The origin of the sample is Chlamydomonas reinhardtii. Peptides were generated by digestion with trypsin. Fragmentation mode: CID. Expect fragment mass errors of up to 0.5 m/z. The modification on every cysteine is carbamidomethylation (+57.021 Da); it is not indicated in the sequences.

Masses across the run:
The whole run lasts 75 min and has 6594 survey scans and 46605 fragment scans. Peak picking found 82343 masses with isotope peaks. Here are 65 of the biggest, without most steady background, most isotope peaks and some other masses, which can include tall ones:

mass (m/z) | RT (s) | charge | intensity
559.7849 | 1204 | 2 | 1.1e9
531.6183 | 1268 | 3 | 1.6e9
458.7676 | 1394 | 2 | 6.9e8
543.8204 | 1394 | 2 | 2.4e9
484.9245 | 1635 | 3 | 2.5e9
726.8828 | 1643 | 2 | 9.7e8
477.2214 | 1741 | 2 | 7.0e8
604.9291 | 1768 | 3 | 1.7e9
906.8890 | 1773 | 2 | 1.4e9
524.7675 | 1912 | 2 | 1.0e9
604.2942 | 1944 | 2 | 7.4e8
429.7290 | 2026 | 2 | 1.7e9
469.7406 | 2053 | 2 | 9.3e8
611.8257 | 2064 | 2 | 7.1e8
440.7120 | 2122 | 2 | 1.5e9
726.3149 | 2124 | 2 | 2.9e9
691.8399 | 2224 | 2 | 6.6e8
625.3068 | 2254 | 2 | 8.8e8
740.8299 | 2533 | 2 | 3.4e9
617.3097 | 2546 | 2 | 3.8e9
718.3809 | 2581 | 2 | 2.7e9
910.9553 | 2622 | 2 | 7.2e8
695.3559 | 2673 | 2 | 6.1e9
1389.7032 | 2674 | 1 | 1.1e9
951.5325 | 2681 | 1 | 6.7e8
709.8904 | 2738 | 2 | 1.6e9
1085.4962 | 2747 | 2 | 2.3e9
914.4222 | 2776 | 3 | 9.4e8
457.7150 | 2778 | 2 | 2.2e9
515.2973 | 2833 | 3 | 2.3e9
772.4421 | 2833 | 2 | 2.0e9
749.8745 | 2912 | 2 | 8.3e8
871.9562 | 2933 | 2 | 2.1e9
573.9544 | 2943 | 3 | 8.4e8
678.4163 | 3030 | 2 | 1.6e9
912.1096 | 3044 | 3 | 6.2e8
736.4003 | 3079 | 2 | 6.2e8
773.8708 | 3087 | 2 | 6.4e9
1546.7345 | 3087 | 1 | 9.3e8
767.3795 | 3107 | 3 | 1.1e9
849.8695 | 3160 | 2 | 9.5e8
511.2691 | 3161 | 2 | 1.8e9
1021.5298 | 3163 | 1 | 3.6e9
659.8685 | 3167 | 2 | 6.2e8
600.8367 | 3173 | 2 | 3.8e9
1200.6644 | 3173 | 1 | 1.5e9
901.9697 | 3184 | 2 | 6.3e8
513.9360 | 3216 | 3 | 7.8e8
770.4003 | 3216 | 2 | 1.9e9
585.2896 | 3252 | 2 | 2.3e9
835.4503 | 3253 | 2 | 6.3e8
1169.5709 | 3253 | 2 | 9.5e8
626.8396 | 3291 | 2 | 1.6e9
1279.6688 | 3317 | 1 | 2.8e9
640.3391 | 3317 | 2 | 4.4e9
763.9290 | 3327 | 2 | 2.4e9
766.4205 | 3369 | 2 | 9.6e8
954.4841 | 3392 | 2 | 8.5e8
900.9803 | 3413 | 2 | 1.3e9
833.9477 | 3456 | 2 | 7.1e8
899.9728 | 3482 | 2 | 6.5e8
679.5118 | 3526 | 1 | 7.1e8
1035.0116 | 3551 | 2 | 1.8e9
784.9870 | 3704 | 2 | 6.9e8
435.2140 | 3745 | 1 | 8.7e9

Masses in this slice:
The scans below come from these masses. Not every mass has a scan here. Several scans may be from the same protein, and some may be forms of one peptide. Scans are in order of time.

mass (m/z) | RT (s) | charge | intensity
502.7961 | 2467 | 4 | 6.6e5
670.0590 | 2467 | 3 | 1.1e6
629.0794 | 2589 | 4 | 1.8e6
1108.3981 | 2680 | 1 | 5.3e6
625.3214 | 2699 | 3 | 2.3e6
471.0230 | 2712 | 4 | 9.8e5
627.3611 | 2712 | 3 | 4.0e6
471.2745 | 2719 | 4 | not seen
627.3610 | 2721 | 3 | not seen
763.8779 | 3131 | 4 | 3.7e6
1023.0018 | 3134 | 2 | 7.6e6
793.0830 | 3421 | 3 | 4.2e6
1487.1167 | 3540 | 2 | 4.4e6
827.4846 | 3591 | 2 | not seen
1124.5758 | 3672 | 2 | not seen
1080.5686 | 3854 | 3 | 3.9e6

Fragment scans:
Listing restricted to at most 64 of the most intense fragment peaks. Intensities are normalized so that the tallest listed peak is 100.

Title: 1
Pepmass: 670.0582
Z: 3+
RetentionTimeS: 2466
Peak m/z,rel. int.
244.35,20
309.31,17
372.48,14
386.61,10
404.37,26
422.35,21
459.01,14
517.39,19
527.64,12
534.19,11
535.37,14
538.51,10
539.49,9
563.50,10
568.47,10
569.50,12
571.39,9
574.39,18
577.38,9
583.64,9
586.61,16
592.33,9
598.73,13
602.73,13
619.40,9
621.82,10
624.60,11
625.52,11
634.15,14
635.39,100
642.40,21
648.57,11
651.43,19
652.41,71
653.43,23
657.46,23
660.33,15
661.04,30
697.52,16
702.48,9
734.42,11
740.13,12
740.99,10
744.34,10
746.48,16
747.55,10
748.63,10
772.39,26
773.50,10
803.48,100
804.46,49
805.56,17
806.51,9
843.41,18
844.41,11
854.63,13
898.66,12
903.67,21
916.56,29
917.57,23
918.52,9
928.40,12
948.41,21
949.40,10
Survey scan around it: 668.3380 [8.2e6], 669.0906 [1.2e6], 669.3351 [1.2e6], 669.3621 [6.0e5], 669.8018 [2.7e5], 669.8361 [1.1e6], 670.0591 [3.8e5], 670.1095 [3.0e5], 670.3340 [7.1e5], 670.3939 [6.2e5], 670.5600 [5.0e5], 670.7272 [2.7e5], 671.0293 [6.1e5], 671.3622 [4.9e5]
What each peak is:
b9++: 534.19
b5-NH3: 577.38
b10++: 583.64
y5: 635.39
y11++: 651.43
y6: 772.39
y6 13C: 773.50
y7: 843.41
y7 13C: 844.41
Best match: KLRPVIVFLVAHCTAQR - 0.98
From: Uncharacterized protein (CHLRE_13g565650v5, A8HRQ4)

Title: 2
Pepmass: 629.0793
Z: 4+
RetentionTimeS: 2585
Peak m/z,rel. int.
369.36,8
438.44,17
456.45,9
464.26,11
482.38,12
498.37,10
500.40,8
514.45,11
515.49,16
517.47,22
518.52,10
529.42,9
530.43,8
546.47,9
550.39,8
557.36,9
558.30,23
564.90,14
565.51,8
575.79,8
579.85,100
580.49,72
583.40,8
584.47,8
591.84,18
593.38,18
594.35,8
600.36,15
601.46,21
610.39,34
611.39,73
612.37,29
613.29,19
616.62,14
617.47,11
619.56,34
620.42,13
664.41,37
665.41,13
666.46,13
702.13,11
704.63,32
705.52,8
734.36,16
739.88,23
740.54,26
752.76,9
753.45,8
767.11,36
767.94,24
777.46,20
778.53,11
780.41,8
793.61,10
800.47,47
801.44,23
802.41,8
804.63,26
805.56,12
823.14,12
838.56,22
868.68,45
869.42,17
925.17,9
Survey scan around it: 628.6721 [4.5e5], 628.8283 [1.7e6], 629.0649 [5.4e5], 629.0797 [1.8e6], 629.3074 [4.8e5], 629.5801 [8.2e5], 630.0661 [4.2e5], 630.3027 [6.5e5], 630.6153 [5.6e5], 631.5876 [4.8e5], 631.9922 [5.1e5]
What each peak is:
y6-NH3: 500.40
y6: 517.47
y6 13C: 518.52
y7: 664.41
y7 13C: 665.41
b13++: 704.63
b14++: 739.88
y22+++: 767.11
y8 or b7: 777.46
y23+++: 800.47
b15++: 804.63
y17++ or b16++: 868.68
b17++: 925.17
Best match: NVVGNRHPMLM[+15.9949]AAAEQIFGAGGKK selected as M+1 - 0.45; alternatively NVVGNRHPM[+15.9949]LMAAAEQIFGAGGKK selected as M+1 - 0.30; alternatively another sequence or form - 0.25
From: Uncharacterized protein (CHLRE_13g565650v5, A8HRQ4), if the peptide is right

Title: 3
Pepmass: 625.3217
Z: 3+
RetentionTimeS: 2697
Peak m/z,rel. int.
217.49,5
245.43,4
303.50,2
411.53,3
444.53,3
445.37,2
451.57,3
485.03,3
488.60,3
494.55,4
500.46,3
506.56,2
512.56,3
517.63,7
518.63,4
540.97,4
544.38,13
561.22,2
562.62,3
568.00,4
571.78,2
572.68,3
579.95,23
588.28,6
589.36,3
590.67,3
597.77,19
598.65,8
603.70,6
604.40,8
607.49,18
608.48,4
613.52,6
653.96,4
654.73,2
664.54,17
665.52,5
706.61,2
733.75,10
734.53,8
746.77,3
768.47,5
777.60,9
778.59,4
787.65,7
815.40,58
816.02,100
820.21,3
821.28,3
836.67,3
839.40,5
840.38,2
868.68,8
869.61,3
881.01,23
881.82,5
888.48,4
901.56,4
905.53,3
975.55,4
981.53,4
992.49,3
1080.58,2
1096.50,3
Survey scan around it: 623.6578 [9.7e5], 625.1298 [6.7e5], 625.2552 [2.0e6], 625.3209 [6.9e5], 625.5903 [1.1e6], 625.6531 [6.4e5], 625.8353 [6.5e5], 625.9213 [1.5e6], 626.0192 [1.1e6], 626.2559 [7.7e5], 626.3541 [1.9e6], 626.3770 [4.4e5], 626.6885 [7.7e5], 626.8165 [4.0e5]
What each peak is:
b9++: 485.03
y11-H2O++: 544.38
y12-H2O++: 579.95
y7: 664.54
y7 13C: 665.52
b7: 768.47
y8: 777.60
y8 13C: 778.59
y16++: 820.21
y17++: 868.68
Best match: HPM[+15.9949]LMAAAEQIFGAGGKK selected as M+1 - 0.50; alternatively HPMLM[+15.9949]AAAEQIFGAGGKK selected as M+1 - 0.35; alternatively another sequence or form - 0.15
From: Uncharacterized protein (CHLRE_13g565650v5, A8HRQ4)

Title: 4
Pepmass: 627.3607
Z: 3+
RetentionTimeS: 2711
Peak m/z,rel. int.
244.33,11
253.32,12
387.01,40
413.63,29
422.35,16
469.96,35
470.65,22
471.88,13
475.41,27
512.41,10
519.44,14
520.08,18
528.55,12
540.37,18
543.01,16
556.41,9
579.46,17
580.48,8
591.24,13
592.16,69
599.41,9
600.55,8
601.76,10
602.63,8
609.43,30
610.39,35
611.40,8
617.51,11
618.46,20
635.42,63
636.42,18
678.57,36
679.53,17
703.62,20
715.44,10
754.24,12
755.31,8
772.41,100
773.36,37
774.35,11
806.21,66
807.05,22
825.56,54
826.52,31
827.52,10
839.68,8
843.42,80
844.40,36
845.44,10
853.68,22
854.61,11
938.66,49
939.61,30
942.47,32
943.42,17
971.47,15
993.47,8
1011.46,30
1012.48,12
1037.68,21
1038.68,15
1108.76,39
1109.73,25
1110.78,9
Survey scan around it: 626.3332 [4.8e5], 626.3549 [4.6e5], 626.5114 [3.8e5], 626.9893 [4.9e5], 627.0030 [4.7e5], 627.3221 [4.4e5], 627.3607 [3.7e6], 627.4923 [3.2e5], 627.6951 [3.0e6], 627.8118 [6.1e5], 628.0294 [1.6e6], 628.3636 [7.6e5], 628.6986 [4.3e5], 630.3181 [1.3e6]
Against scan 1, the neutral mass is about 128.09 Da lighter. Shared peaks include that scan's y5, y6 and y7. Moved by the same mass, divided by the ion's charge: scan 1's b9++ to 469.96 (b8++ here).
What each peak is:
y6++: 387.01
y7++: 422.35
b8++: 469.96
y4: 475.41
b9++ or y9-H2O++: 519.44
y9++: 528.55
b5: 579.46
b5 13C: 580.48
y10++: 601.76
y5: 635.42
y5 13C: 636.42
b6: 678.57
b6 13C: 679.53
b12++: 703.62
b13++: 754.24
y6: 772.41
y6 13C: 773.36
y14++: 806.21
b7: 825.56
b7 13C: 826.52
y7: 843.42
y7 13C: 844.40
b15++: 853.68
b8: 938.66
b8 13C: 939.61
y8: 942.47
y8 13C: 943.42
b9: 1037.68
b9 13C: 1038.68
b10: 1108.76
b10 13C: 1109.73
Best match: LRPVIVFLVAHCTAQR - 0.99
From: Uncharacterized protein (CHLRE_13g565650v5, A8HRQ4)

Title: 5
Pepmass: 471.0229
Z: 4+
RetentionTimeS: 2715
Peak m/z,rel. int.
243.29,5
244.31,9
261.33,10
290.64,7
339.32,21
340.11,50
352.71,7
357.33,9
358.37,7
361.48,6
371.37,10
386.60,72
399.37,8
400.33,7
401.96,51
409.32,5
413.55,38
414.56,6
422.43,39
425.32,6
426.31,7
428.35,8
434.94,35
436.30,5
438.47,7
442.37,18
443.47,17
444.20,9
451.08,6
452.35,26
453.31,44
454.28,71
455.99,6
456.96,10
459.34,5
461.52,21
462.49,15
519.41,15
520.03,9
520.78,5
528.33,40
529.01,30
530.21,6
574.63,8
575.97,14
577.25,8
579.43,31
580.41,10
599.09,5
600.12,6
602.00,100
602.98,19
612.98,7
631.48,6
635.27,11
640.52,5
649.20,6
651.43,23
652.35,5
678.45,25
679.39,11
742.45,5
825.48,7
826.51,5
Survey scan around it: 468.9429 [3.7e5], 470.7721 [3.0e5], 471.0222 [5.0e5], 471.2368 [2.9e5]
What each peak is:
a3: 339.32
b6++: 340.11
y6++: 386.60
y10+++: 401.96
b7++: 413.55
y7++: 422.43
y11+++: 434.94
b9++ or y9-H2O++: 519.41
y9++: 528.33
b5: 579.43
b5 13C: 580.41
y10++: 602.00
y5: 635.27
y11++: 651.43
b6: 678.45
b6 13C: 679.39
b7: 825.48
b7 13C: 826.51
Best match: LRPVIVFLVAHCTAQR selected as M+1 - 0.80; alternatively another sequence or form - 0.20
From: Uncharacterized protein (CHLRE_13g565650v5, A8HRQ4), if the peptide is right

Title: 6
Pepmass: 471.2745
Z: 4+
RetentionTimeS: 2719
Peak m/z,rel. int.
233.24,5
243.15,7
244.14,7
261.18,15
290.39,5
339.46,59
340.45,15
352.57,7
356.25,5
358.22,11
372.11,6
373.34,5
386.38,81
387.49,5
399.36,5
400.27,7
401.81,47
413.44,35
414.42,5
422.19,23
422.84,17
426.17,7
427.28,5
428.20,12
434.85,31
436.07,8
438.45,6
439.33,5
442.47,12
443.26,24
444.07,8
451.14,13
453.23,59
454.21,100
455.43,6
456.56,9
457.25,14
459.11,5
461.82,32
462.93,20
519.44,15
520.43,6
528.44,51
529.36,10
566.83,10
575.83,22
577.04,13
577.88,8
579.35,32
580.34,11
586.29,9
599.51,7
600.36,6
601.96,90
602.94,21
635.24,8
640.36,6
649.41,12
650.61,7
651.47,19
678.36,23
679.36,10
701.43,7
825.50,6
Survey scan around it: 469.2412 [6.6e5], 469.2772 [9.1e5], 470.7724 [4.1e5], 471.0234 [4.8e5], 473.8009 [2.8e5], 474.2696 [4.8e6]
What each peak is:
y3-H2O: 356.25
y10+++: 401.81
b7++: 413.44
y7++: 422.19
y11+++: 434.85
y4-H2O: 457.25
b9++ or y9-H2O++: 519.44
y9++: 528.44
b5: 579.35
b5 13C: 580.34
y10++: 601.96
y5: 635.24
y11++: 651.47
b6: 678.36
b6 13C: 679.36
b7: 825.50
Best match: LRPVIVFLVAHCTAQR selected as M+2 - 0.85; alternatively another sequence or form - 0.15
From: Uncharacterized protein (CHLRE_13g565650v5, A8HRQ4)

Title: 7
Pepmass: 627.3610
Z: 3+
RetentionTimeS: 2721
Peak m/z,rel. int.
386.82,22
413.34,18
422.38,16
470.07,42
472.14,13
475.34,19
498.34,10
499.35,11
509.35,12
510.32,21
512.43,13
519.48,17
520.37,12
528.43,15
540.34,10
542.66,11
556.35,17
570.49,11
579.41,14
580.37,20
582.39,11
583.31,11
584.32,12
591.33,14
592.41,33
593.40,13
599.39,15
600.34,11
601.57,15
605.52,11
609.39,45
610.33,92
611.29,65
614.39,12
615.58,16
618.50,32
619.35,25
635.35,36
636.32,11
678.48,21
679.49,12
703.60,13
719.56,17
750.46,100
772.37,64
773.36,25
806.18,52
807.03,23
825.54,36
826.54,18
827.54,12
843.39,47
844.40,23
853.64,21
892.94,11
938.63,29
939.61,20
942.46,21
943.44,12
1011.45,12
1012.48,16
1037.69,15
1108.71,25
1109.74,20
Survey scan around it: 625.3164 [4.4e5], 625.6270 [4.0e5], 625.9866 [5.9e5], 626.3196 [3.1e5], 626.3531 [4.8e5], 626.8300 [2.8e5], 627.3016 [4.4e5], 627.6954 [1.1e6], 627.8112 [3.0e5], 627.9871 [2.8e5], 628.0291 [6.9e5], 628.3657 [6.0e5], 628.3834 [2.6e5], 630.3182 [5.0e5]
The same precursor as scan 4 and at about the same time. Shared peaks include that scan's y5, y6, y6++, y7, y7++, y8, y9++ and y14++.
What each peak is:
y6++: 386.82
y7++: 422.38
b8++: 470.07
y4: 475.34
b9++ or y9-H2O++: 519.48
y9++: 528.43
b5: 579.41
y5: 635.35
y5 13C: 636.32
b6: 678.48
b6 13C: 679.49
b12++: 703.60
y6: 772.37
y6 13C: 773.36
y14++: 806.18
b7: 825.54
b7 13C: 826.54
y7: 843.39
y7 13C: 844.40
b15++: 853.64
b8: 938.63
b8 13C: 939.61
y8: 942.46
y8 13C: 943.44
b9: 1037.69
b10: 1108.71
b10 13C: 1109.74
Best match: LRPVIVFLVAHCTAQR - 0.99
From: Uncharacterized protein (CHLRE_13g565650v5, A8HRQ4)

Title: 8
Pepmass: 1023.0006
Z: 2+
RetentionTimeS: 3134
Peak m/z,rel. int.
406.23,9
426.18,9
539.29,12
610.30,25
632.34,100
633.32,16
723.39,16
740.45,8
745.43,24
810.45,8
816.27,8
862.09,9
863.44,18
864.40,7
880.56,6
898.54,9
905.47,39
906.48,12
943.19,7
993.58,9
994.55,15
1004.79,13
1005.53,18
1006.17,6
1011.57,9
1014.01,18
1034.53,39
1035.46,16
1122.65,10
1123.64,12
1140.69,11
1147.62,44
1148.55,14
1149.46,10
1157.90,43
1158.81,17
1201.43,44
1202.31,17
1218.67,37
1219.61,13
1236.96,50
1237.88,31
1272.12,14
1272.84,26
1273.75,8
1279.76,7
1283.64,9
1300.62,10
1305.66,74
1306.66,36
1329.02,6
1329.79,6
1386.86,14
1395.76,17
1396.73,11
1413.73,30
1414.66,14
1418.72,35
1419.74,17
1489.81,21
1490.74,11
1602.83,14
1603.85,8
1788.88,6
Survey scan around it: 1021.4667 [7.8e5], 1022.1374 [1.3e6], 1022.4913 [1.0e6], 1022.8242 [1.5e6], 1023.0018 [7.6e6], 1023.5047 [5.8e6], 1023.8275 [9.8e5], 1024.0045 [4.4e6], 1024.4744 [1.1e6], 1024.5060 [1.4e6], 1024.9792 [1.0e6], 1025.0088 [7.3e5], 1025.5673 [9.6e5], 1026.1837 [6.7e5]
What each peak is:
y4: 406.23
b4-NH3: 426.18
b5-NH3: 539.29
b6-NH3: 610.30
y6: 632.34
y6 13C: 633.32
b7-NH3: 723.39
b7: 740.45
y7: 745.43
b8-NH3: 810.45
b9-H2O: 880.56
b9: 898.54
y8: 905.47
y8 13C: 906.48
b10-H2O: 993.58
b10-NH3: 994.55
b10: 1011.57
parent-H2O++: 1014.01
y9: 1034.53
y9 13C: 1035.46
b11-H2O: 1122.65
b11-NH3: 1123.64
b11: 1140.69
y10: 1147.62
y10 13C: 1148.55
y11: 1218.67
y11 13C: 1219.61
b12-NH3: 1283.64
b12: 1300.62
y12: 1305.66
y12 13C: 1306.66
b13-H2O: 1395.76
b13: 1413.73
b13 13C: 1414.66
y13: 1418.72
y13 13C: 1419.74
y14: 1489.81
y14 13C: 1490.74
y15: 1602.83
y15 13C: 1603.85
y17: 1788.88
Best match: QQADLALSALECLPEGSSR - 0.99
From: Uncharacterized protein (CHLRE_13g565650v5, A8HRQ4)

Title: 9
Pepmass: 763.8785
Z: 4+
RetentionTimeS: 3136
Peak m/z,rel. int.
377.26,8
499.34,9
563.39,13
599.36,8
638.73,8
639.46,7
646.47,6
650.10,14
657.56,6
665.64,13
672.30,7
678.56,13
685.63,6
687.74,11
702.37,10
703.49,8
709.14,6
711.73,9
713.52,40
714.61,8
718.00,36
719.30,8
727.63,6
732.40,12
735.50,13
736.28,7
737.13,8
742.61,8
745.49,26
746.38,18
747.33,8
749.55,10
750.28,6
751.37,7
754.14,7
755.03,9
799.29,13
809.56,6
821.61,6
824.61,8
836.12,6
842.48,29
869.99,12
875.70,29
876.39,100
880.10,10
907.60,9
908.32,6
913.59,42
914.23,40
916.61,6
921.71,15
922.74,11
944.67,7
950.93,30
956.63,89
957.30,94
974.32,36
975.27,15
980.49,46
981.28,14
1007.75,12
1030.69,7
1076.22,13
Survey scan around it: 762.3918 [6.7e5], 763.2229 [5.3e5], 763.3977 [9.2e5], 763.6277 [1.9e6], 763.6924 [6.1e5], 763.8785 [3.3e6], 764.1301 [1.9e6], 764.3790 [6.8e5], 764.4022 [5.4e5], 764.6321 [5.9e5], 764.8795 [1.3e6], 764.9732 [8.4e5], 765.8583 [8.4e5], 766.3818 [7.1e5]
What each peak is:
b6-H2O: 639.46
y5-NH3: 702.37
y18+++: 718.00
y5: 719.30
y20+++: 799.29
y13++: 821.61
y23+++: 913.59
y15++: 921.71
y16++: 957.30
y25+++: 980.49
y17++: 1007.75
y18++: 1076.22
Best match: LAEITEMIHTASLVHDDVLDECDIRR selected as M+1 - 0.99
From: Uncharacterized protein (CHLRE_13g565650v5, A8HRQ4)

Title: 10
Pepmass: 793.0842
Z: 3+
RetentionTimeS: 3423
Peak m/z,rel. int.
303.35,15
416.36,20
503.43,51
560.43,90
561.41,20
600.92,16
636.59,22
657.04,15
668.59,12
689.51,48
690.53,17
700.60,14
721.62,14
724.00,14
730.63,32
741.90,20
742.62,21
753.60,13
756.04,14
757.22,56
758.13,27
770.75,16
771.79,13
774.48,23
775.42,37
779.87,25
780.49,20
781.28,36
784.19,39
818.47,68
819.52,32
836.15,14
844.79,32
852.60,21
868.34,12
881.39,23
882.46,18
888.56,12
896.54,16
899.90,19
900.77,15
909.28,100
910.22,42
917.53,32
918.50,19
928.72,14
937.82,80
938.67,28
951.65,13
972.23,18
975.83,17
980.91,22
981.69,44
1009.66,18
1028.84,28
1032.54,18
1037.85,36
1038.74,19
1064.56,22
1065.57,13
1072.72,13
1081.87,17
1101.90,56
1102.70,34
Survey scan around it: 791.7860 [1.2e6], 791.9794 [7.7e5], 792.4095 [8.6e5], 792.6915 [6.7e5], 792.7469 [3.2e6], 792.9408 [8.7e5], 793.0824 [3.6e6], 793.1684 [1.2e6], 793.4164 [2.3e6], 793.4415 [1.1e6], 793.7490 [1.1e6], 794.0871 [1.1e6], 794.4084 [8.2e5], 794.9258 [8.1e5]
What each peak is:
y2: 303.35
y3: 416.36
y4: 503.43
y5: 560.43
y5 13C: 561.41
b12++: 657.04
b6: 668.59
y6: 689.51
y6 13C: 690.53
b13-H2O++: 721.62
b13++: 730.63
y7: 818.47
y7 13C: 819.52
b15++: 844.79
b8: 896.54
b16++: 909.28
y8: 917.53
y8 13C: 918.50
b17-H2O++: 928.72
b17++: 937.82
b18-H2O++: 972.23
b9: 1009.66
y18++: 1032.54
b19++: 1037.85
y9: 1064.56
y9 13C: 1065.57
b20++: 1101.90
Best match: KSPELLDIISSEFVEEGSLQR selected as M+1 - 0.99
From: Uncharacterized protein (CHLRE_13g565650v5, A8HRQ4)

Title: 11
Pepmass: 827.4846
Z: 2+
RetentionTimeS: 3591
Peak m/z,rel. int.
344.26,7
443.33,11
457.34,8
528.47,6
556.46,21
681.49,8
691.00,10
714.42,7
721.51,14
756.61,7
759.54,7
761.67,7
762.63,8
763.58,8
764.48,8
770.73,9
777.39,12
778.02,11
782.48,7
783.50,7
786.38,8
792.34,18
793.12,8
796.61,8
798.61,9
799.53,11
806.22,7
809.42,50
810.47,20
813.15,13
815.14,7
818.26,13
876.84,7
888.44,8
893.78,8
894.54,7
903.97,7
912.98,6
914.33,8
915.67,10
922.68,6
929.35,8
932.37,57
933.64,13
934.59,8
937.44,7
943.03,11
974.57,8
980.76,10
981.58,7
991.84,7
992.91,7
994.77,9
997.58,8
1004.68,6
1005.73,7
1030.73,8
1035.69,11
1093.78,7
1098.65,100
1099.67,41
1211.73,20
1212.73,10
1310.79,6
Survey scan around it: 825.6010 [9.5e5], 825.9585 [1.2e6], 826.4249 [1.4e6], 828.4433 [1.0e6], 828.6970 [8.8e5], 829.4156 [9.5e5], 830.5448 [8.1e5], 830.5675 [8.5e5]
What each peak is:
b3: 344.26
b4: 443.33
a5: 528.47
b5: 556.46
y13++: 721.51
y7: 759.54
y8: 888.44
b9: 994.77
b10: 1093.78
y10: 1098.65
y10 13C: 1099.67
y11: 1211.73
y11 13C: 1212.73
y12: 1310.79
Best match: LVMVLPLEVVVADTR - 0.99
From: Protease Do-like PDZ domain-containing protein (CHLRE_03g203730v5, A0A2K3DZ92)

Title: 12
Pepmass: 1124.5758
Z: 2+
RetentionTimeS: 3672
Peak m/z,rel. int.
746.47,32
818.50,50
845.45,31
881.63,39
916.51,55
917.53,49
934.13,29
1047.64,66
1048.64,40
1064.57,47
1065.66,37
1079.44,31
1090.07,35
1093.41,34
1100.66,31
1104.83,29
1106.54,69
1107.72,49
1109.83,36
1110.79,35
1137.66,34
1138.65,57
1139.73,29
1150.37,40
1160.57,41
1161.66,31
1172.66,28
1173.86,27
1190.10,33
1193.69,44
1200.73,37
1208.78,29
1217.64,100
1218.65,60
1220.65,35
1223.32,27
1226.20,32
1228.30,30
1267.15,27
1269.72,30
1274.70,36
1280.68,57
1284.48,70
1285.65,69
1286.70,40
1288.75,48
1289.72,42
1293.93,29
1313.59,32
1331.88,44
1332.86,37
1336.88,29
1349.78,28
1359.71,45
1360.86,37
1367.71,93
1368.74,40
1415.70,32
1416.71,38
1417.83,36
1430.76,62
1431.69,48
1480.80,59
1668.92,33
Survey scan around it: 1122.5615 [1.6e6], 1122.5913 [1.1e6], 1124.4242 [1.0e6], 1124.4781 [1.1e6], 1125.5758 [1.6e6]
What each peak is:
y7: 818.50
b8: 881.63
y9: 1064.57
y9 13C: 1065.66
y10: 1193.69
y11: 1280.68
y12-H2O: 1349.78
y12: 1367.71
y12 13C: 1368.74
b13: 1430.76
b13 13C: 1431.69
y13: 1480.80
Best match: SPELLDIISSEFVEEGSLQR - 0.90
From: Uncharacterized protein (CHLRE_13g565650v5, A8HRQ4)

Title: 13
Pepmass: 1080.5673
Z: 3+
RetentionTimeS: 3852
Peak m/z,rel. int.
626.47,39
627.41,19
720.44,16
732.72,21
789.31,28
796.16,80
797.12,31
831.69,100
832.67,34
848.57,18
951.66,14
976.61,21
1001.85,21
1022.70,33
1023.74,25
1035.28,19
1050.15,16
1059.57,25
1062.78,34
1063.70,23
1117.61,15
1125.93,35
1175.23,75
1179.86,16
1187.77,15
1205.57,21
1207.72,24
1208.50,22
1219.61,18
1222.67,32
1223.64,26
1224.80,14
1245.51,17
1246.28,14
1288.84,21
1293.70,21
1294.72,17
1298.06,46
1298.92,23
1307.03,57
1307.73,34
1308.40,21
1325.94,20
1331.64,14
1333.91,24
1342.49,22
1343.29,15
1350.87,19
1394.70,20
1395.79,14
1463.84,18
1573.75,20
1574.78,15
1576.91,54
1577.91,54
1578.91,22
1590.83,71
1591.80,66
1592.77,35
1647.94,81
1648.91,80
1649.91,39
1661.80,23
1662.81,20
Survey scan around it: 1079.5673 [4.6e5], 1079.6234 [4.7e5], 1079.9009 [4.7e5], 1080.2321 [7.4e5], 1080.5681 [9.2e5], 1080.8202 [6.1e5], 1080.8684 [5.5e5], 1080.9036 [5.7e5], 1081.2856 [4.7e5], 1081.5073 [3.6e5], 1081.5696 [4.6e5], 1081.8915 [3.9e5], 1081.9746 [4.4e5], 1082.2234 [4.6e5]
What each peak is:
b6: 626.47
b6 13C: 627.41
y6: 720.44
b15++: 789.31
y14++: 796.16
y15++: 831.69
y7: 848.57
y8: 976.61
b11-NH3: 1117.61
y10-NH3: 1205.57
y10 or y22++: 1222.67
y11: 1293.70
y11 13C: 1294.72
y24++: 1307.03
y25++: 1342.49
b13: 1350.87
y12: 1394.70
y12 13C: 1395.79
b14: 1463.84
y14-NH3: 1573.75
y14-NH3 13C: 1574.78
b15: 1576.91
b15 13C: 1577.91
y14: 1590.83
y14 13C: 1591.80
b16: 1647.94
b16 13C: 1648.91
y15: 1661.80
y15 13C: 1662.81
Best match: LEAQLAPANLLSEILAPVTADMQQMNTNLK selected as M+2 - 0.75; alternatively LEAQLAPAN[+0.9840]LLSEILAPVTADMQQMNTNLK selected as M+1 - 0.10; alternatively another sequence or form - 0.15
From: Uncharacterized protein (CHLRE_13g565650v5, A8HRQ4)

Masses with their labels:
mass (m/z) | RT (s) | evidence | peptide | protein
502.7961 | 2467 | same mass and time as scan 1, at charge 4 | KLRPVIVFLVAHCTAQR | Uncharacterized protein (A8HRQ4)
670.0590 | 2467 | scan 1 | KLRPVIVFLVAHCTAQR | Uncharacterized protein (A8HRQ4)
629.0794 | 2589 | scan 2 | NVVGNRHPMLM[+15.9949]AAAEQIFGAGGKK selected as M+1 (only a guess) | Uncharacterized protein (A8HRQ4), if the peptide is right
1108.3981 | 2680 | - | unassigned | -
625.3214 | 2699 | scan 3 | HPM[+15.9949]LMAAAEQIFGAGGKK selected as M+1 (site uncertain) | Uncharacterized protein (A8HRQ4)
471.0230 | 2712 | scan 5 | LRPVIVFLVAHCTAQR selected as M+1 (uncertain) | Uncharacterized protein (A8HRQ4), if the peptide is right
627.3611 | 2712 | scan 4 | LRPVIVFLVAHCTAQR | Uncharacterized protein (A8HRQ4)
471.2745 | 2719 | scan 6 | LRPVIVFLVAHCTAQR selected as M+2 | Uncharacterized protein (A8HRQ4)
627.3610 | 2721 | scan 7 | LRPVIVFLVAHCTAQR | Uncharacterized protein (A8HRQ4)
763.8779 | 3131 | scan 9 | LAEITEMIHTASLVHDDVLDECDIRR selected as M+1 | Uncharacterized protein (A8HRQ4)
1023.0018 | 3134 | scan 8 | QQADLALSALECLPEGSSR | Uncharacterized protein (A8HRQ4)
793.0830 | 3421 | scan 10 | KSPELLDIISSEFVEEGSLQR selected as M+1 | Uncharacterized protein (A8HRQ4)
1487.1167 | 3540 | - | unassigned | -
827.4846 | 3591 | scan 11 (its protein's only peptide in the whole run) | LVMVLPLEVVVADTR | Protease Do-like PDZ domain-containing protein (A0A2K3DZ92) (rests on one peptide)
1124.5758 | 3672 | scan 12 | SPELLDIISSEFVEEGSLQR | Uncharacterized protein (A8HRQ4)
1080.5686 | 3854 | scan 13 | LEAQLAPANLLSEILAPVTADMQQMNTNLK selected as M+2 (uncertain) | Uncharacterized protein (A8HRQ4)

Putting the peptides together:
- Scans 1, 3, 4, 6, 7, 8, 9, 10, 12 and 13: 8 peptides of Uncharacterized protein (CHLRE_13g565650v5, A8HRQ4). These scans cover residues 62-91, 98-131, 144-169, 321-341 and 361-379 of its 394 residues. Scans 2 and 5 may belong here too.